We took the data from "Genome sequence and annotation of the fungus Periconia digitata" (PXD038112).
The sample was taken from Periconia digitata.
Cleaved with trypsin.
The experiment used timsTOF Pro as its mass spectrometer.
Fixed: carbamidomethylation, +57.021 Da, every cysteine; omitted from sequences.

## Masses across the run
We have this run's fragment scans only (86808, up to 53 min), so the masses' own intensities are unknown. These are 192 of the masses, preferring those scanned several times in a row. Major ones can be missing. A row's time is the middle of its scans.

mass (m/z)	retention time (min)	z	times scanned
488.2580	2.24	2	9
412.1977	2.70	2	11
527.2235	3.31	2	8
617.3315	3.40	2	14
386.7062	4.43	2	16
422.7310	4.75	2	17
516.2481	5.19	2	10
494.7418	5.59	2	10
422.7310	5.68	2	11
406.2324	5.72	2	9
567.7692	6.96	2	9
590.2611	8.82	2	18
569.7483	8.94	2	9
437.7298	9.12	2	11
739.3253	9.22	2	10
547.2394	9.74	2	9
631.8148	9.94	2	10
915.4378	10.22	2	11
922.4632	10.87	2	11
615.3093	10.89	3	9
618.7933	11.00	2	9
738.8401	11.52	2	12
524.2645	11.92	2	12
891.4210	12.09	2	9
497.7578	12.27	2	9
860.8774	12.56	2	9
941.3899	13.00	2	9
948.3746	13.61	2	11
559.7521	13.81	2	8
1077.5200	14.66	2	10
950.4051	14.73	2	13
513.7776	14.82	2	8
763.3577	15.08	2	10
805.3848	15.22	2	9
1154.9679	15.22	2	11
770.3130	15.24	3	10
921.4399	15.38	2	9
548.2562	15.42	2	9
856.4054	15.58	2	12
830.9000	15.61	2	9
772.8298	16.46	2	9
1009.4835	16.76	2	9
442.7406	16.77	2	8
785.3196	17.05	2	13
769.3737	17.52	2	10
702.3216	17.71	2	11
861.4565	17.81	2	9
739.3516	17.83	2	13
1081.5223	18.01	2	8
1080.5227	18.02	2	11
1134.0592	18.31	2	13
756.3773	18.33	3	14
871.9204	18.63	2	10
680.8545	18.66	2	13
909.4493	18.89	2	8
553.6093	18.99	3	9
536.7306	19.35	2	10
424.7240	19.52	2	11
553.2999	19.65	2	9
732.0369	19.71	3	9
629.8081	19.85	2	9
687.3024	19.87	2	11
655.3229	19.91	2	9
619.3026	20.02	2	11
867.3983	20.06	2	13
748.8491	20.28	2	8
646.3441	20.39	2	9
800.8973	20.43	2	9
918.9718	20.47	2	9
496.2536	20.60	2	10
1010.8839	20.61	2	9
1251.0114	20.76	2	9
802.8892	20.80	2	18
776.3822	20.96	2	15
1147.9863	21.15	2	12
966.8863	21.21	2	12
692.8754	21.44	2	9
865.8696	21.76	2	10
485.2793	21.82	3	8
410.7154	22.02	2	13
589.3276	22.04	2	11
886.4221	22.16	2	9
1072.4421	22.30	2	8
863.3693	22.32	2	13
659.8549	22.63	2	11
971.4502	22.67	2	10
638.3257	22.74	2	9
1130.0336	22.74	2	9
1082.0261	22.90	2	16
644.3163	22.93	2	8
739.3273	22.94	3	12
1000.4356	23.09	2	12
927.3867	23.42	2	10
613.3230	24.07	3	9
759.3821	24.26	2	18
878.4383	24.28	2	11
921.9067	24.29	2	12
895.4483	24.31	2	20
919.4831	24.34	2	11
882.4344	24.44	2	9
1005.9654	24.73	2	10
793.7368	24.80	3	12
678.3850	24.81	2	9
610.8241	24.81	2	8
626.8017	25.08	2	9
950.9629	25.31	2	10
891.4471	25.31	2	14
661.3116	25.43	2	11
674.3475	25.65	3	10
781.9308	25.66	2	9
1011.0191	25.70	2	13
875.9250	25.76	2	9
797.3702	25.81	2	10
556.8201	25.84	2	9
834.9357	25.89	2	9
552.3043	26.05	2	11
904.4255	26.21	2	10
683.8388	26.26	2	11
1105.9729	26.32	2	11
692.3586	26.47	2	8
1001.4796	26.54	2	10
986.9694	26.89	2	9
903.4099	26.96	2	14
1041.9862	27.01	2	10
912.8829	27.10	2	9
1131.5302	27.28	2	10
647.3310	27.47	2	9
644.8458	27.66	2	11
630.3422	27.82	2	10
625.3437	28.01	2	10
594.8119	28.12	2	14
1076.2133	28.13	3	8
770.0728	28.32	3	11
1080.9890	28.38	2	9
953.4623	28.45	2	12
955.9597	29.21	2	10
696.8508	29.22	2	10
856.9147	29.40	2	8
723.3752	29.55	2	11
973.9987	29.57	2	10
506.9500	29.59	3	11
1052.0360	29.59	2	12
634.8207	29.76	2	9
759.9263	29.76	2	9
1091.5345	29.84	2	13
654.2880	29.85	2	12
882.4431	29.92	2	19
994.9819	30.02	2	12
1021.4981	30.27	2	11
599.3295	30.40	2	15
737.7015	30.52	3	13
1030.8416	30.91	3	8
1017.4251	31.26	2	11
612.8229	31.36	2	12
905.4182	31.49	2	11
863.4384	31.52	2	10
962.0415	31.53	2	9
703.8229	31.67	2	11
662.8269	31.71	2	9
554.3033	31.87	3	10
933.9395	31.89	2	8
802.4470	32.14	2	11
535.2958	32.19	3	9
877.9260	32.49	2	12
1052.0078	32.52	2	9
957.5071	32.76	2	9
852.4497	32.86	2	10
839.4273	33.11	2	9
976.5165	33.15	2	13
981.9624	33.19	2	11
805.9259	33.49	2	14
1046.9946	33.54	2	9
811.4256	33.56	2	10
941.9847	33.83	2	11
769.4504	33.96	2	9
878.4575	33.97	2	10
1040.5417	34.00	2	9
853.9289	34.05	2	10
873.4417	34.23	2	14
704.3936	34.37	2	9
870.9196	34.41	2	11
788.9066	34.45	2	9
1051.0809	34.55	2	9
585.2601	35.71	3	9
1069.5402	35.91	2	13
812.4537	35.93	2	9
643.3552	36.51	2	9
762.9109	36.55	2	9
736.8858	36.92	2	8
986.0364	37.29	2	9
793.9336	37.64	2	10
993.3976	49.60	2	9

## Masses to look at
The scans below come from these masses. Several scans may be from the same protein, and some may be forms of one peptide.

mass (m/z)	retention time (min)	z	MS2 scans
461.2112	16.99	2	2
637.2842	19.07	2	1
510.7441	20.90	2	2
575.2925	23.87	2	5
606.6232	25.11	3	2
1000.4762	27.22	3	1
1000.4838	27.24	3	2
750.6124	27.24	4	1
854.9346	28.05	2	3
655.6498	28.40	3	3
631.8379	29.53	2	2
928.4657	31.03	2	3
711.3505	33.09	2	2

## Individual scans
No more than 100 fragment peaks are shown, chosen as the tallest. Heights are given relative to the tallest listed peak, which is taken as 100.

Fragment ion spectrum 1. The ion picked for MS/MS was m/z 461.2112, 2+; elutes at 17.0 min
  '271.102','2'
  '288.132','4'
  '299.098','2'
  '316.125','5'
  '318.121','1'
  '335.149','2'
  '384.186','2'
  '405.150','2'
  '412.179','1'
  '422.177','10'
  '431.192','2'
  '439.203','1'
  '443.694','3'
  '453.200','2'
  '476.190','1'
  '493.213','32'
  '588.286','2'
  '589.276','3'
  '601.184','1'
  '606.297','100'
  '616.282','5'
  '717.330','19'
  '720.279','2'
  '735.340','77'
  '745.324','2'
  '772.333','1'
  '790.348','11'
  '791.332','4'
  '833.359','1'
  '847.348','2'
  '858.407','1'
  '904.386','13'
Suggested sequence: WELASCR
Estimated probability: 99%
Alternatives: nothing close
Source protein: Guanine nucleotide-binding protein subunit beta-like protein (PDIGIT_LOCUS3301, A0A9W4U5K9)
Peak labels:
- 335.149: y2
- 422.177: y3
- 493.213: y4
- 606.297: y5
- 735.340: y6
- 316.125: b2
- 318.121: y2-NH3
- 405.150: y3-NH3
- 476.190: y4-NH3
- 588.286: y5-H2O
- 589.276: y5-NH3
- 717.330: y6-H2O
- 288.132: a2

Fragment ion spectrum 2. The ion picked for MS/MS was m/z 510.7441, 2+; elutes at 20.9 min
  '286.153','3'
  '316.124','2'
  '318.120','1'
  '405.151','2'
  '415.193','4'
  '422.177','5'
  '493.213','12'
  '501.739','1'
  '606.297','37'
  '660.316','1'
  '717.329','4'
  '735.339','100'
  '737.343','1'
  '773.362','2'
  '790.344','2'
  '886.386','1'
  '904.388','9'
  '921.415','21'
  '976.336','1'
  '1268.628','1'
Compared with scan 1, this peptide measures about 99.07 Da heavier. Shared peaks include scan 1's y3, y4, y5 and y6. Shifted by that mass: scan 1's b2 to 415.193 (b3 here).
Suggested sequence: VWELASCR
Estimated probability: 99%
Alternatives: nothing close
Source protein: Guanine nucleotide-binding protein subunit beta-like protein (PDIGIT_LOCUS3301, A0A9W4U5K9)
Peak labels:
- 422.177: y3
- 493.213: y4
- 606.297: y5
- 735.339: y6
- 921.415: y7
- 286.153: b2
- 415.193: b3
- 318.120: y2-NH3
- 405.151: y3-NH3
- 717.329: y6-H2O
- 904.388: y7-NH3
- 501.739: parent-H2O++
- 316.124: WE internal

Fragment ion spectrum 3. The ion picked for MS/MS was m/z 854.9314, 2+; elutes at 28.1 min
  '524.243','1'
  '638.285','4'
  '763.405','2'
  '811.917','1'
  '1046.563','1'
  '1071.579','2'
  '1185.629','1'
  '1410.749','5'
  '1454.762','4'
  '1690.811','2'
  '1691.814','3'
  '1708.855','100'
Suggested sequence: SPNPQNPVIVSAGWDK
Estimated probability: 90%
Alternatives: nothing close
Source protein: Guanine nucleotide-binding protein subunit beta-like protein (PDIGIT_LOCUS3301, A0A9W4U5K9)
Peak labels:
- 1071.579: y10
- 1185.629: y11
- 1410.749: y13
- 524.243: b5
- 638.285: b6
- 1046.563: b10
- 1708.855: parent

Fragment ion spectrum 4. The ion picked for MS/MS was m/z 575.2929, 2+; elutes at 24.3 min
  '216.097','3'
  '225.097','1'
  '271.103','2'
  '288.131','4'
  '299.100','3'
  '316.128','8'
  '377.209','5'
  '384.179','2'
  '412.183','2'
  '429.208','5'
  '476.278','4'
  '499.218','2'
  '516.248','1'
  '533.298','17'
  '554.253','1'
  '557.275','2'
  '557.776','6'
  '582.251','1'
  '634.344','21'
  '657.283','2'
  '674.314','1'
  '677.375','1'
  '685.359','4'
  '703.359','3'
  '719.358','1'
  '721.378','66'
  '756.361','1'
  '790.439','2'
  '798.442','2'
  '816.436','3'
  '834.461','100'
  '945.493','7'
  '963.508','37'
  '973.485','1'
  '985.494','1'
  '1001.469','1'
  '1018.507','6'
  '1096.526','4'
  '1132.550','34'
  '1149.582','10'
Suggested sequence: WELSTGVTTR
Estimated probability: 99%
Alternatives: nothing close
Source protein: Guanine nucleotide-binding protein subunit beta-like protein (PDIGIT_LOCUS3301, A0A9W4U5K9)
Peak labels:
- 377.209: y3
- 476.278: y4
- 533.298: y5
- 634.344: y6
- 721.378: y7
- 834.461: y8
- 963.508: y9
- 316.128: b2
- 429.208: b3
- 516.248: b4
- 674.314: b6
- 703.359: y7-H2O
- 816.436: y8-H2O
- 945.493: y9-H2O
- 288.131: a2
- 1149.582: parent

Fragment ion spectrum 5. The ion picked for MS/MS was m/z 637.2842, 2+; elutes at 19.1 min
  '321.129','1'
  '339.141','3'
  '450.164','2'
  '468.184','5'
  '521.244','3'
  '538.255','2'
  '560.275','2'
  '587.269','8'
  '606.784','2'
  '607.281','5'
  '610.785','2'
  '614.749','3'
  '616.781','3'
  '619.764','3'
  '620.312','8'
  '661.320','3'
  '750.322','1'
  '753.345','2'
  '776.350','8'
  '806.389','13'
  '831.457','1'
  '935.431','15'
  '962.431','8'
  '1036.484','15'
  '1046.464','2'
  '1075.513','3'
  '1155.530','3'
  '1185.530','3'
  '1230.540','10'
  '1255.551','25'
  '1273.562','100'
Suggested sequence: (+43.01)-GHTEWVSCVR
Estimated probability: 90%
Alternatives: nothing close
Source protein: Guanine nucleotide-binding protein subunit beta-like protein (PDIGIT_LOCUS3301, A0A9W4U5K9)
Peak labels:
- 521.244: y4
- 620.312: y5
- 806.389: y6
- 935.431: y7
- 1036.484: y8
- 587.269: y9++
- 339.141: b3
- 468.184: b4
- 1155.530: y9-H2O
- 321.129: b3-H2O
- 450.164: b4-H2O
- 1273.562: parent

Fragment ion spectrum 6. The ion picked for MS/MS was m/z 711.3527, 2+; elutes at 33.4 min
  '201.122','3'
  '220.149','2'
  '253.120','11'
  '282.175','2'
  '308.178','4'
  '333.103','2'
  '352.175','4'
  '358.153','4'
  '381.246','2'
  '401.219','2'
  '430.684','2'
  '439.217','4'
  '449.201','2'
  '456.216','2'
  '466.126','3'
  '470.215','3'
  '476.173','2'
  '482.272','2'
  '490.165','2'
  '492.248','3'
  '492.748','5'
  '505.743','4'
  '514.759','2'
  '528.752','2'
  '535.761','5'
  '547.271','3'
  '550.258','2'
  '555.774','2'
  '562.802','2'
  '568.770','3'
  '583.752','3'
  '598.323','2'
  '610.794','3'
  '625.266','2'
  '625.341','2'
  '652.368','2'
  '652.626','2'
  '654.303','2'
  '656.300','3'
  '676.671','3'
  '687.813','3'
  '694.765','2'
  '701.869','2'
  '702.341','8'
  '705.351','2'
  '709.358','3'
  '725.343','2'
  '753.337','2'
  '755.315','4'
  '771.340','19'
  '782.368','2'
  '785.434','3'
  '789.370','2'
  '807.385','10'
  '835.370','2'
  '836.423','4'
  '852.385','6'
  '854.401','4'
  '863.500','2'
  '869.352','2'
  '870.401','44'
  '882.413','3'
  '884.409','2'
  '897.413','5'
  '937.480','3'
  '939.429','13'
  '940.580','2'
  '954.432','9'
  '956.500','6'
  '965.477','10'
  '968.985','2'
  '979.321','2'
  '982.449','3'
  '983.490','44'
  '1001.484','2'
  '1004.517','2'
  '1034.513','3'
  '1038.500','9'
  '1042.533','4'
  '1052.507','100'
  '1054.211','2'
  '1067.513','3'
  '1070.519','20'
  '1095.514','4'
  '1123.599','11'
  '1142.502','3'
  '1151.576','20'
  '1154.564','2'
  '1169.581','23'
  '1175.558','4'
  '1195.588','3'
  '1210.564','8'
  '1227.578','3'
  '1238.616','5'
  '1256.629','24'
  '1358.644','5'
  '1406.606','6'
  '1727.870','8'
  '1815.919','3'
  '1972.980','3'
Suggested sequence: FVGHTNDVLSVSF
Estimated probability: 99%
Alternatives: nothing close
Source protein: Guanine nucleotide-binding protein subunit beta-like protein (PDIGIT_LOCUS3301, A0A9W4U5K9)
Peak labels:
- 253.120: y2
- 439.217: y4
- 1175.558: y11
- 656.300: b6
- 771.340: b7
- 870.401: b8
- 983.490: b9
- 492.248: b9++
- 1070.519: b10
- 535.761: b10++
- 1169.581: b11
- 1256.629: b12
- 753.337: b7-H2O
- 852.385: b8-H2O
- 965.477: b9-H2O
- 1052.507: b10-H2O
- 1151.576: b11-H2O
- 1238.616: b12-H2O
- 702.341: parent-H2O++
- 201.122: LS internal

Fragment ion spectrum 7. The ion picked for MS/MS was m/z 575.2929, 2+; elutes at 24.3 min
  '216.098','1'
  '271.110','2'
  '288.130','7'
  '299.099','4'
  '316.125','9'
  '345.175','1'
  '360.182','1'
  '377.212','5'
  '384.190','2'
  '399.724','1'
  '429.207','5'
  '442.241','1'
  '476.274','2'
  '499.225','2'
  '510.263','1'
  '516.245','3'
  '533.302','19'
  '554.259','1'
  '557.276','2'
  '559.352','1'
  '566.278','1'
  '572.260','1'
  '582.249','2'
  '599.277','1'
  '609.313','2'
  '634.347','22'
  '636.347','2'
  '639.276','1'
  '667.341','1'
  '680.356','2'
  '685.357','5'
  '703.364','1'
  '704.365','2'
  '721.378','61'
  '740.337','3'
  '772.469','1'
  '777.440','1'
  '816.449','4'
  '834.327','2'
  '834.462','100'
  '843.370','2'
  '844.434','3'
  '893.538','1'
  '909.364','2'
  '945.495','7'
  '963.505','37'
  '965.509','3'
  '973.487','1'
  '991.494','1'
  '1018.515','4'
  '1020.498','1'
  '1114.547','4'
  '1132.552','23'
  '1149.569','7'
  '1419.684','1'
Same precursor as scan 4 and at about the same time. Recurring here: scan 4's b4, y3, y4, y5, y6, y7, y8 and y9.
Suggested sequence: WELSTGVTTR
Estimated probability: 99%
Alternatives: nothing close
Source protein: Guanine nucleotide-binding protein subunit beta-like protein (PDIGIT_LOCUS3301, A0A9W4U5K9)
Peak labels:
- 377.212: y3
- 476.274: y4
- 533.302: y5
- 634.347: y6
- 721.378: y7
- 834.462: y8
- 963.505: y9
- 316.125: b2
- 429.207: b3
- 516.245: b4
- 360.182: y3-NH3
- 703.364: y7-H2O
- 816.449: y8-H2O
- 945.495: y9-H2O
- 599.277: b5-H2O
- 288.130: a2
- 345.175: STGV internal

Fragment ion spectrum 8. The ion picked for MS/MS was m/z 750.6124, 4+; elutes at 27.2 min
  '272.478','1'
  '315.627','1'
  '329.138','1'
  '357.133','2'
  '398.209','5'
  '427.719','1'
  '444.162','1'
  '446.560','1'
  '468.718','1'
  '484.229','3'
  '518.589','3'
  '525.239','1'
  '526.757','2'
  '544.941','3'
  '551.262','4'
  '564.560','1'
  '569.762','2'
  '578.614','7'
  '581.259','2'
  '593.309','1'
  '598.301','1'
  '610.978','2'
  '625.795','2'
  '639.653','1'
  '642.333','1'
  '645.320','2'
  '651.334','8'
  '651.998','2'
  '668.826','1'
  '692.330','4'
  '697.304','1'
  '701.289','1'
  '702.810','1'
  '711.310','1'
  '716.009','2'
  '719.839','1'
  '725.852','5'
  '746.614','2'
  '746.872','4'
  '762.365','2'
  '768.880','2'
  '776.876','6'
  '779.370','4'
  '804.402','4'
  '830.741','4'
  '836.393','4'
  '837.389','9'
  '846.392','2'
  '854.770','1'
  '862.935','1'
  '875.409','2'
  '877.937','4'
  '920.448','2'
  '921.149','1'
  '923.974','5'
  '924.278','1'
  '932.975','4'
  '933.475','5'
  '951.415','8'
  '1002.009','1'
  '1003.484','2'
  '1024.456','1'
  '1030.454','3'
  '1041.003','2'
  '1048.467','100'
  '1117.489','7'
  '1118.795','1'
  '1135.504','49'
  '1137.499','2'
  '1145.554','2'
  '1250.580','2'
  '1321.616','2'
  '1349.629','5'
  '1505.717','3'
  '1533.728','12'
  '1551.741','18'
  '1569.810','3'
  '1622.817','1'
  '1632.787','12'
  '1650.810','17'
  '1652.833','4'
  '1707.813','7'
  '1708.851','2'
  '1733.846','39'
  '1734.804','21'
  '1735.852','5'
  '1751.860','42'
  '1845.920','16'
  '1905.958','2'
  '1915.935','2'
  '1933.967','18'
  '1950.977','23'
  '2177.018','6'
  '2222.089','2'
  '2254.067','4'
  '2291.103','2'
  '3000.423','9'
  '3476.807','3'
Suggested sequence: IQTDHIGHTGYINTVTISPDGSLCASGGK
Estimated probability: 90%
Alternatives: nothing close
Source protein: Guanine nucleotide-binding protein subunit beta-like protein (PDIGIT_LOCUS3301, A0A9W4U5K9)
Peak labels:
- 692.330: y7
- 779.370: y8
- 836.393: y9
- 951.415: y10
- 1048.467: y11
- 1135.504: y12
- 1349.629: y14
- 1003.484: b9
- 668.826: b12++
- 725.852: b13++
- 484.229: b13+++
- 1551.741: b14
- 1650.810: b15
- 1751.860: b16
- 932.975: b17++
- 651.334: b18+++
- 1030.454: y11-H2O
- 1117.489: y12-H2O
- 1041.003: y21-NH3++
- 1533.728: b14-H2O
- 1632.787: b15-H2O
- 1733.846: b16-H2O
- 1734.804: b16-NH3
- 923.974: b17-H2O++
- 1933.967: b18-H2O
- 2291.103: b22-NH3
- 1145.554: b22-H2O++
- 1622.817: a15
- 933.475: b17++ iso1

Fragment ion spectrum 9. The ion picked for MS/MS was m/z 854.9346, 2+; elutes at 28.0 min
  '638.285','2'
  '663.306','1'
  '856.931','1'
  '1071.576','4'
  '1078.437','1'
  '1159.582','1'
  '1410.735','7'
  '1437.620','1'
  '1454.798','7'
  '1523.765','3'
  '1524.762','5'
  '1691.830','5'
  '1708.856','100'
The same precursor as scan 3 and at about the same time. The peaks in common include scan 3's b6, y10 and y13.
Suggested sequence: SPNPQNPVIVSAGWDK
Estimated probability: 90%
Alternatives: nothing close
Source protein: Guanine nucleotide-binding protein subunit beta-like protein (PDIGIT_LOCUS3301, A0A9W4U5K9)
Peak labels:
- 663.306: y6
- 1071.576: y10
- 1410.735: y13
- 1524.762: y14
- 638.285: b6
- 1708.856: parent

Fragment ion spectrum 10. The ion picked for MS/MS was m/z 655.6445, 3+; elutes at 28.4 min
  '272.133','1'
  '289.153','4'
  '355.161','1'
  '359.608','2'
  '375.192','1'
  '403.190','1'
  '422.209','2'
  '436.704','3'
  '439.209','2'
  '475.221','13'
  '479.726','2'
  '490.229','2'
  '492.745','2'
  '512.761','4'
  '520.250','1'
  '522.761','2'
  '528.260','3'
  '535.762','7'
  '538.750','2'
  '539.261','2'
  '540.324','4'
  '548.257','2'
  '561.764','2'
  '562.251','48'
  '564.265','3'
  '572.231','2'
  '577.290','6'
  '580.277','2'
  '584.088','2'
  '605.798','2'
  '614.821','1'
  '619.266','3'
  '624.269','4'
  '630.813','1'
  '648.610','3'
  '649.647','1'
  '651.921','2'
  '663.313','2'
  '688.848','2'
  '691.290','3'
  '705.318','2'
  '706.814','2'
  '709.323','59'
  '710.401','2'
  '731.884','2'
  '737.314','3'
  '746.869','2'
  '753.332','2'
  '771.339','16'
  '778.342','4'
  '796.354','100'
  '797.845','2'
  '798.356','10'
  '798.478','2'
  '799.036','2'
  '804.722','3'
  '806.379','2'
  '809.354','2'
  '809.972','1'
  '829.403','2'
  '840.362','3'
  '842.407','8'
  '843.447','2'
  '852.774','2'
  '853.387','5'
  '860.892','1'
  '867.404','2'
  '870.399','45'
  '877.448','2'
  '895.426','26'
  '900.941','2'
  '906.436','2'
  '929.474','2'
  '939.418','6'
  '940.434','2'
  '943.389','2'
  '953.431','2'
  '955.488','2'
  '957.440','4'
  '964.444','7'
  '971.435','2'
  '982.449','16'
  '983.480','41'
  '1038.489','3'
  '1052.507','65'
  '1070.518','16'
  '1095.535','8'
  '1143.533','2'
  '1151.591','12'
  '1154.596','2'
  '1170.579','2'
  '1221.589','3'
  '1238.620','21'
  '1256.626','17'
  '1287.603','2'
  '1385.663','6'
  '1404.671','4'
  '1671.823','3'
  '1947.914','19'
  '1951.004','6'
Relative to scan 6, this peptide measures about 543.22 Da heavier. Shared peaks include that scan's b7, b8, b9, b10, b10++ and b12. Moved by the same mass: scan 6's y2 to 796.354 (y7 here), y4 to 982.449 (y9 here).
Suggested sequence: FVGHTNDVLSVSFSADNR
Estimated probability: 90%
Alternatives: nothing close
Source protein: Guanine nucleotide-binding protein subunit beta-like protein (PDIGIT_LOCUS3301, A0A9W4U5K9)
Peak labels:
- 475.221: y4
- 562.251: y5
- 709.323: y6
- 355.161: y6++
- 796.354: y7
- 895.426: y8
- 982.449: y9
- 1095.535: y10
- 771.339: b7
- 870.399: b8
- 983.480: b9
- 1070.518: b10
- 535.762: b10++
- 1256.626: b12
- 272.133: y2-NH3
- 778.342: y7-H2O
- 439.209: y8-H2O++
- 964.444: y9-H2O
- 539.261: y10-H2O++
- 900.941: y17-NH3++
- 753.332: b7-H2O
- 853.387: b8-NH3
- 1052.507: b10-H2O
- 1151.591: b11-H2O
- 1238.620: b12-H2O
- 1385.663: b13-H2O
- 842.407: a8
- 955.488: a9
- 649.647: parent-H2O+++

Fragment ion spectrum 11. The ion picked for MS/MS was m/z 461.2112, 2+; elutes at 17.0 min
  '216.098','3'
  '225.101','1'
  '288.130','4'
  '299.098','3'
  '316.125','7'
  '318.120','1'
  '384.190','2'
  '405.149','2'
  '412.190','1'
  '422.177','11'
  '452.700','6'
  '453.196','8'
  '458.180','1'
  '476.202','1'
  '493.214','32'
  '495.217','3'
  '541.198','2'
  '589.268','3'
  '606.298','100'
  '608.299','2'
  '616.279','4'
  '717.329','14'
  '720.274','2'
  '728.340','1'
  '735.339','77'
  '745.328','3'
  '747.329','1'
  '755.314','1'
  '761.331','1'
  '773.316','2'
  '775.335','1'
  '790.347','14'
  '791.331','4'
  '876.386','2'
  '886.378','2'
Same precursor as scan 1 and at about the same time. Recurring here: that scan's b2, y3, y4, y5 and y6.
Suggested sequence: WELASCR
Estimated probability: 99%
Alternatives: nothing close
Source protein: Guanine nucleotide-binding protein subunit beta-like protein (PDIGIT_LOCUS3301, A0A9W4U5K9)
Peak labels:
- 422.177: y3
- 493.214: y4
- 606.298: y5
- 735.339: y6
- 316.125: b2
- 318.120: y2-NH3
- 405.149: y3-NH3
- 589.268: y5-NH3
- 717.329: y6-H2O
- 288.130: a2
- 452.700: parent-NH3++

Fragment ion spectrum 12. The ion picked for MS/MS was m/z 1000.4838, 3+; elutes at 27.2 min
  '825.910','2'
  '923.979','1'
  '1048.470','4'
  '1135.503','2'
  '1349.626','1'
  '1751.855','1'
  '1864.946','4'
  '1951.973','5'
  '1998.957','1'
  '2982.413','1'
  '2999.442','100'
The same neutral mass as scan 8, in a different charge state and at about the same time. Recurring here: scan 8's b16, y11, y12 and y14.
Suggested sequence: IQTDHIGHTGYINTVTISPDGSLCASGGK
Estimated probability: 60%
Alternatives: nothing close
Source protein: Guanine nucleotide-binding protein subunit beta-like protein (PDIGIT_LOCUS3301, A0A9W4U5K9), if the peptide is right
Peak labels:
- 1048.470: y11
- 1135.503: y12
- 1349.626: y14
- 825.910: b15++
- 1751.855: b16
- 1864.946: b17
- 1951.973: b18
- 923.979: b17-H2O++
- 2999.442: parent

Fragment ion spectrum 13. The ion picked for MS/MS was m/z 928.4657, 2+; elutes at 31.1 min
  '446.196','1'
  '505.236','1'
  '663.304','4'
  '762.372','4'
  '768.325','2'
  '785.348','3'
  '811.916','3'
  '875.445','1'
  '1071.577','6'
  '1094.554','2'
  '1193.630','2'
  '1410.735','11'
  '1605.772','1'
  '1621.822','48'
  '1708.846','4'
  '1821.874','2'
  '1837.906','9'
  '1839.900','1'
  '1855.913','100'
Relative to scan 9, the neutral mass is about 147.06 Da heavier. Shared peaks include that scan's y6, y10 and y13. Moved by the same mass: scan 9's b6 to 785.348 (b7 here).
Suggested sequence: FSPNPQNPVIVSAGWDK
Estimated probability: 99%
Alternatives: nothing close
Source protein: Guanine nucleotide-binding protein subunit beta-like protein (PDIGIT_LOCUS3301, A0A9W4U5K9)
Peak labels:
- 505.236: y4
- 663.304: y6
- 762.372: y7
- 875.445: y8
- 1071.577: y10
- 1410.735: y13
- 1621.822: y15
- 1708.846: y16
- 446.196: b4
- 785.348: b7
- 1094.554: b10
- 1193.630: b11
- 768.325: b7-NH3
- 1855.913: parent

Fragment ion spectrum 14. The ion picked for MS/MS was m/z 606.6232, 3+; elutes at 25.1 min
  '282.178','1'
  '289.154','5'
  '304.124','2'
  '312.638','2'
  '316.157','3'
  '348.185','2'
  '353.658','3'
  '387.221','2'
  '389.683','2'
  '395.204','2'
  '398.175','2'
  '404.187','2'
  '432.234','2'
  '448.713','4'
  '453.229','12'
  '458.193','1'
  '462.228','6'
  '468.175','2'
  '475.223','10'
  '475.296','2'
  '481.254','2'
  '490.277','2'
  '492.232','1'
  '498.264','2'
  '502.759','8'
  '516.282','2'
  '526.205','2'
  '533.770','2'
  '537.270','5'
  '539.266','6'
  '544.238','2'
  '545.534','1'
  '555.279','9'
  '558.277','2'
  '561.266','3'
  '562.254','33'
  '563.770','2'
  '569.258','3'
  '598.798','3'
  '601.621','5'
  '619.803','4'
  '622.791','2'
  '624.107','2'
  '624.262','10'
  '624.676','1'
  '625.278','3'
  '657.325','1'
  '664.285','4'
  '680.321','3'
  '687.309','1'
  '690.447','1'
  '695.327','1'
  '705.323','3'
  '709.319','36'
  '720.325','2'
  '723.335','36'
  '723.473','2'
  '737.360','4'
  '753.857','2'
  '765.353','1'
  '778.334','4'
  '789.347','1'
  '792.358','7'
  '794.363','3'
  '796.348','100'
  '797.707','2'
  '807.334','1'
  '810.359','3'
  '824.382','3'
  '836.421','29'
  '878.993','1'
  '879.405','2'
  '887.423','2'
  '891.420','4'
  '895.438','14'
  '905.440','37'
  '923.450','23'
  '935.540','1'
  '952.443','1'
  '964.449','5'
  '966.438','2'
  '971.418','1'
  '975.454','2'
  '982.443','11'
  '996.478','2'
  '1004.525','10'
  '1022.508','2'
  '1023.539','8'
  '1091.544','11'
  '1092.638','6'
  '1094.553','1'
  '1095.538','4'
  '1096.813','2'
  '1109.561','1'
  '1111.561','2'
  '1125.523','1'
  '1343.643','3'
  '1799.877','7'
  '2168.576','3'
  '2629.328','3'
Against scan 10, the neutral mass is about 147.06 Da lighter. The peaks in common include scan 10's y4, y5, y6, y7, y8, y9 and y10. Moved by the same mass, divided by the ion's charge: scan 10's b7 to 624.262 (b6 here), b8 to 723.335 (b7 here), b9 to 836.421 (b8 here), b10 to 923.450 (b9 here), b10++ to 462.228 (b9++ here).
Suggested sequence: VGHTNDVLSVSFSADNR
Estimated probability: 99%
Alternatives: nothing close
Source protein: Guanine nucleotide-binding protein subunit beta-like protein (PDIGIT_LOCUS3301, A0A9W4U5K9)
Peak labels:
- 289.154: y2
- 404.187: y3
- 475.223: y4
- 562.254: y5
- 709.319: y6
- 796.348: y7
- 895.438: y8
- 982.443: y9
- 1095.538: y10
- 395.204: b4
- 624.262: b6
- 312.638: b6++
- 723.335: b7
- 836.421: b8
- 923.450: b9
- 462.228: b9++
- 1022.508: b10
- 1109.561: b11
- 555.279: b11++
- 1343.643: b13
- 765.353: b15++
- 458.193: y4-NH3
- 544.238: y5-H2O
- 778.334: y7-H2O
- 389.683: y7-H2O++
- 964.449: y9-H2O
- 539.266: y10-H2O++
- 753.857: y14-H2O++
- 304.124: b6-NH3++
- 705.323: b7-H2O
- 353.658: b7-NH3++
- 905.440: b9-H2O
- 453.229: b9-H2O++
- 1004.525: b10-H2O
- 502.759: b10-H2O++
- 1091.544: b11-H2O
- 619.803: b12-H2O++
- 387.221: LSVS internal

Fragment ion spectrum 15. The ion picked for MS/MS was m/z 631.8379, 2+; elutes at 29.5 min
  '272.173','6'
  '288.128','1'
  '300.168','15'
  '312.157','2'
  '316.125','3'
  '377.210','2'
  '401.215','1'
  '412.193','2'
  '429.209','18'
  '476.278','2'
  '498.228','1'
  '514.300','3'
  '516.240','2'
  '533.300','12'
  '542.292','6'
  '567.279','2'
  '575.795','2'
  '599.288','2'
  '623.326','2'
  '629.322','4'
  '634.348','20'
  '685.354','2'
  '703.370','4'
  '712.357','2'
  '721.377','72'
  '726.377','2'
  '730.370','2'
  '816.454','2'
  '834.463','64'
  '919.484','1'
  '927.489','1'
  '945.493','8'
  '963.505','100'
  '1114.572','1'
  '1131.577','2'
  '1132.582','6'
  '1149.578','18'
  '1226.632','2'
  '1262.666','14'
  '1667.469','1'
Relative to scan 4, the neutral mass is about 113.09 Da heavier. Recurring here: scan 4's y3, y4, y5, y6, y7, y8 and y9. Shifted by that mass: scan 4's b2 to 429.209 (b3 here), b3 to 542.292 (b4 here).
Suggested sequence: LWELSTGVTTR
Estimated probability: 99%
Alternatives: nothing close
Source protein: Guanine nucleotide-binding protein subunit beta-like protein (PDIGIT_LOCUS3301, A0A9W4U5K9)
Peak labels:
- 377.210: y3
- 476.278: y4
- 533.300: y5
- 634.348: y6
- 721.377: y7
- 834.463: y8
- 963.505: y9
- 1149.578: y10
- 300.168: b2
- 429.209: b3
- 542.292: b4
- 629.322: b5
- 730.370: b6
- 703.370: y7-H2O
- 816.454: y8-H2O
- 945.493: y9-H2O
- 1131.577: y10-H2O
- 712.357: b6-H2O
- 272.173: a2
- 401.215: a3
- 514.300: a4
- 623.326: parent-NH3++
- 1262.666: parent
- 316.125: WE internal
- 516.240: WELS internal

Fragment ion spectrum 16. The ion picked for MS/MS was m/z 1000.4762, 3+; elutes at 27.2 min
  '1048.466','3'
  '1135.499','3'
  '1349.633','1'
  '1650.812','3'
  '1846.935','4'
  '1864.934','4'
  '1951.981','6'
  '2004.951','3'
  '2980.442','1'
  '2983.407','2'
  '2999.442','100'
The same neutral mass as scan 8, at another charge and at about the same time. Recurring here: that scan's b15, y11, y12 and y14.
Suggested sequence: IQTDHIGHTGYINTVTISPDGSLCASGGK
Estimated probability: 60%
Alternatives: nothing close
Source protein: Guanine nucleotide-binding protein subunit beta-like protein (PDIGIT_LOCUS3301, A0A9W4U5K9), if the peptide is right
Peak labels:
- 1048.466: y11
- 1135.499: y12
- 1349.633: y14
- 1650.812: b15
- 1864.934: b17
- 1951.981: b18
- 1846.935: b17-H2O
- 2999.442: parent

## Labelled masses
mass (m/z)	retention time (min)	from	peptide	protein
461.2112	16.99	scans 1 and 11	WELASCR	Guanine nucleotide-binding protein subunit beta-like protein (A0A9W4U5K9)
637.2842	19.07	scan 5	(+43.01)-GHTEWVSCVR	Guanine nucleotide-binding protein subunit beta-like protein (A0A9W4U5K9)
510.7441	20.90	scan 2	VWELASCR	Guanine nucleotide-binding protein subunit beta-like protein (A0A9W4U5K9)
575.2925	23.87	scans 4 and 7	WELSTGVTTR	Guanine nucleotide-binding protein subunit beta-like protein (A0A9W4U5K9)
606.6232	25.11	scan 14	VGHTNDVLSVSFSADNR	Guanine nucleotide-binding protein subunit beta-like protein (A0A9W4U5K9)
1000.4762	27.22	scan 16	IQTDHIGHTGYINTVTISPDGSLCASGGK (uncertain)	Guanine nucleotide-binding protein subunit beta-like protein (A0A9W4U5K9), if the peptide is right
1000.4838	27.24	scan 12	IQTDHIGHTGYINTVTISPDGSLCASGGK (uncertain)	Guanine nucleotide-binding protein subunit beta-like protein (A0A9W4U5K9), if the peptide is right
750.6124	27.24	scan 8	IQTDHIGHTGYINTVTISPDGSLCASGGK	Guanine nucleotide-binding protein subunit beta-like protein (A0A9W4U5K9)
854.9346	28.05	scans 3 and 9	SPNPQNPVIVSAGWDK	Guanine nucleotide-binding protein subunit beta-like protein (A0A9W4U5K9)
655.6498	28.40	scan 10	FVGHTNDVLSVSFSADNR	Guanine nucleotide-binding protein subunit beta-like protein (A0A9W4U5K9)
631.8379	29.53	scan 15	LWELSTGVTTR	Guanine nucleotide-binding protein subunit beta-like protein (A0A9W4U5K9)
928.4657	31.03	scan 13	FSPNPQNPVIVSAGWDK	Guanine nucleotide-binding protein subunit beta-like protein (A0A9W4U5K9)
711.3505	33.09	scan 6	FVGHTNDVLSVSF	Guanine nucleotide-binding protein subunit beta-like protein (A0A9W4U5K9)

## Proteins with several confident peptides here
- Scans 1, 2, 3, 4, 5, 6, 7, 8, 9, 10, 11, 13, 14 and 15: 11 peptides of Guanine nucleotide-binding protein subunit beta-like protein (PDIGIT_LOCUS3301, A0A9W4U5K9). These scans cover residues 89-99, 101-118, 146-172 and 176-212 of its 316 residues. Scans 12 and 16 may belong here too.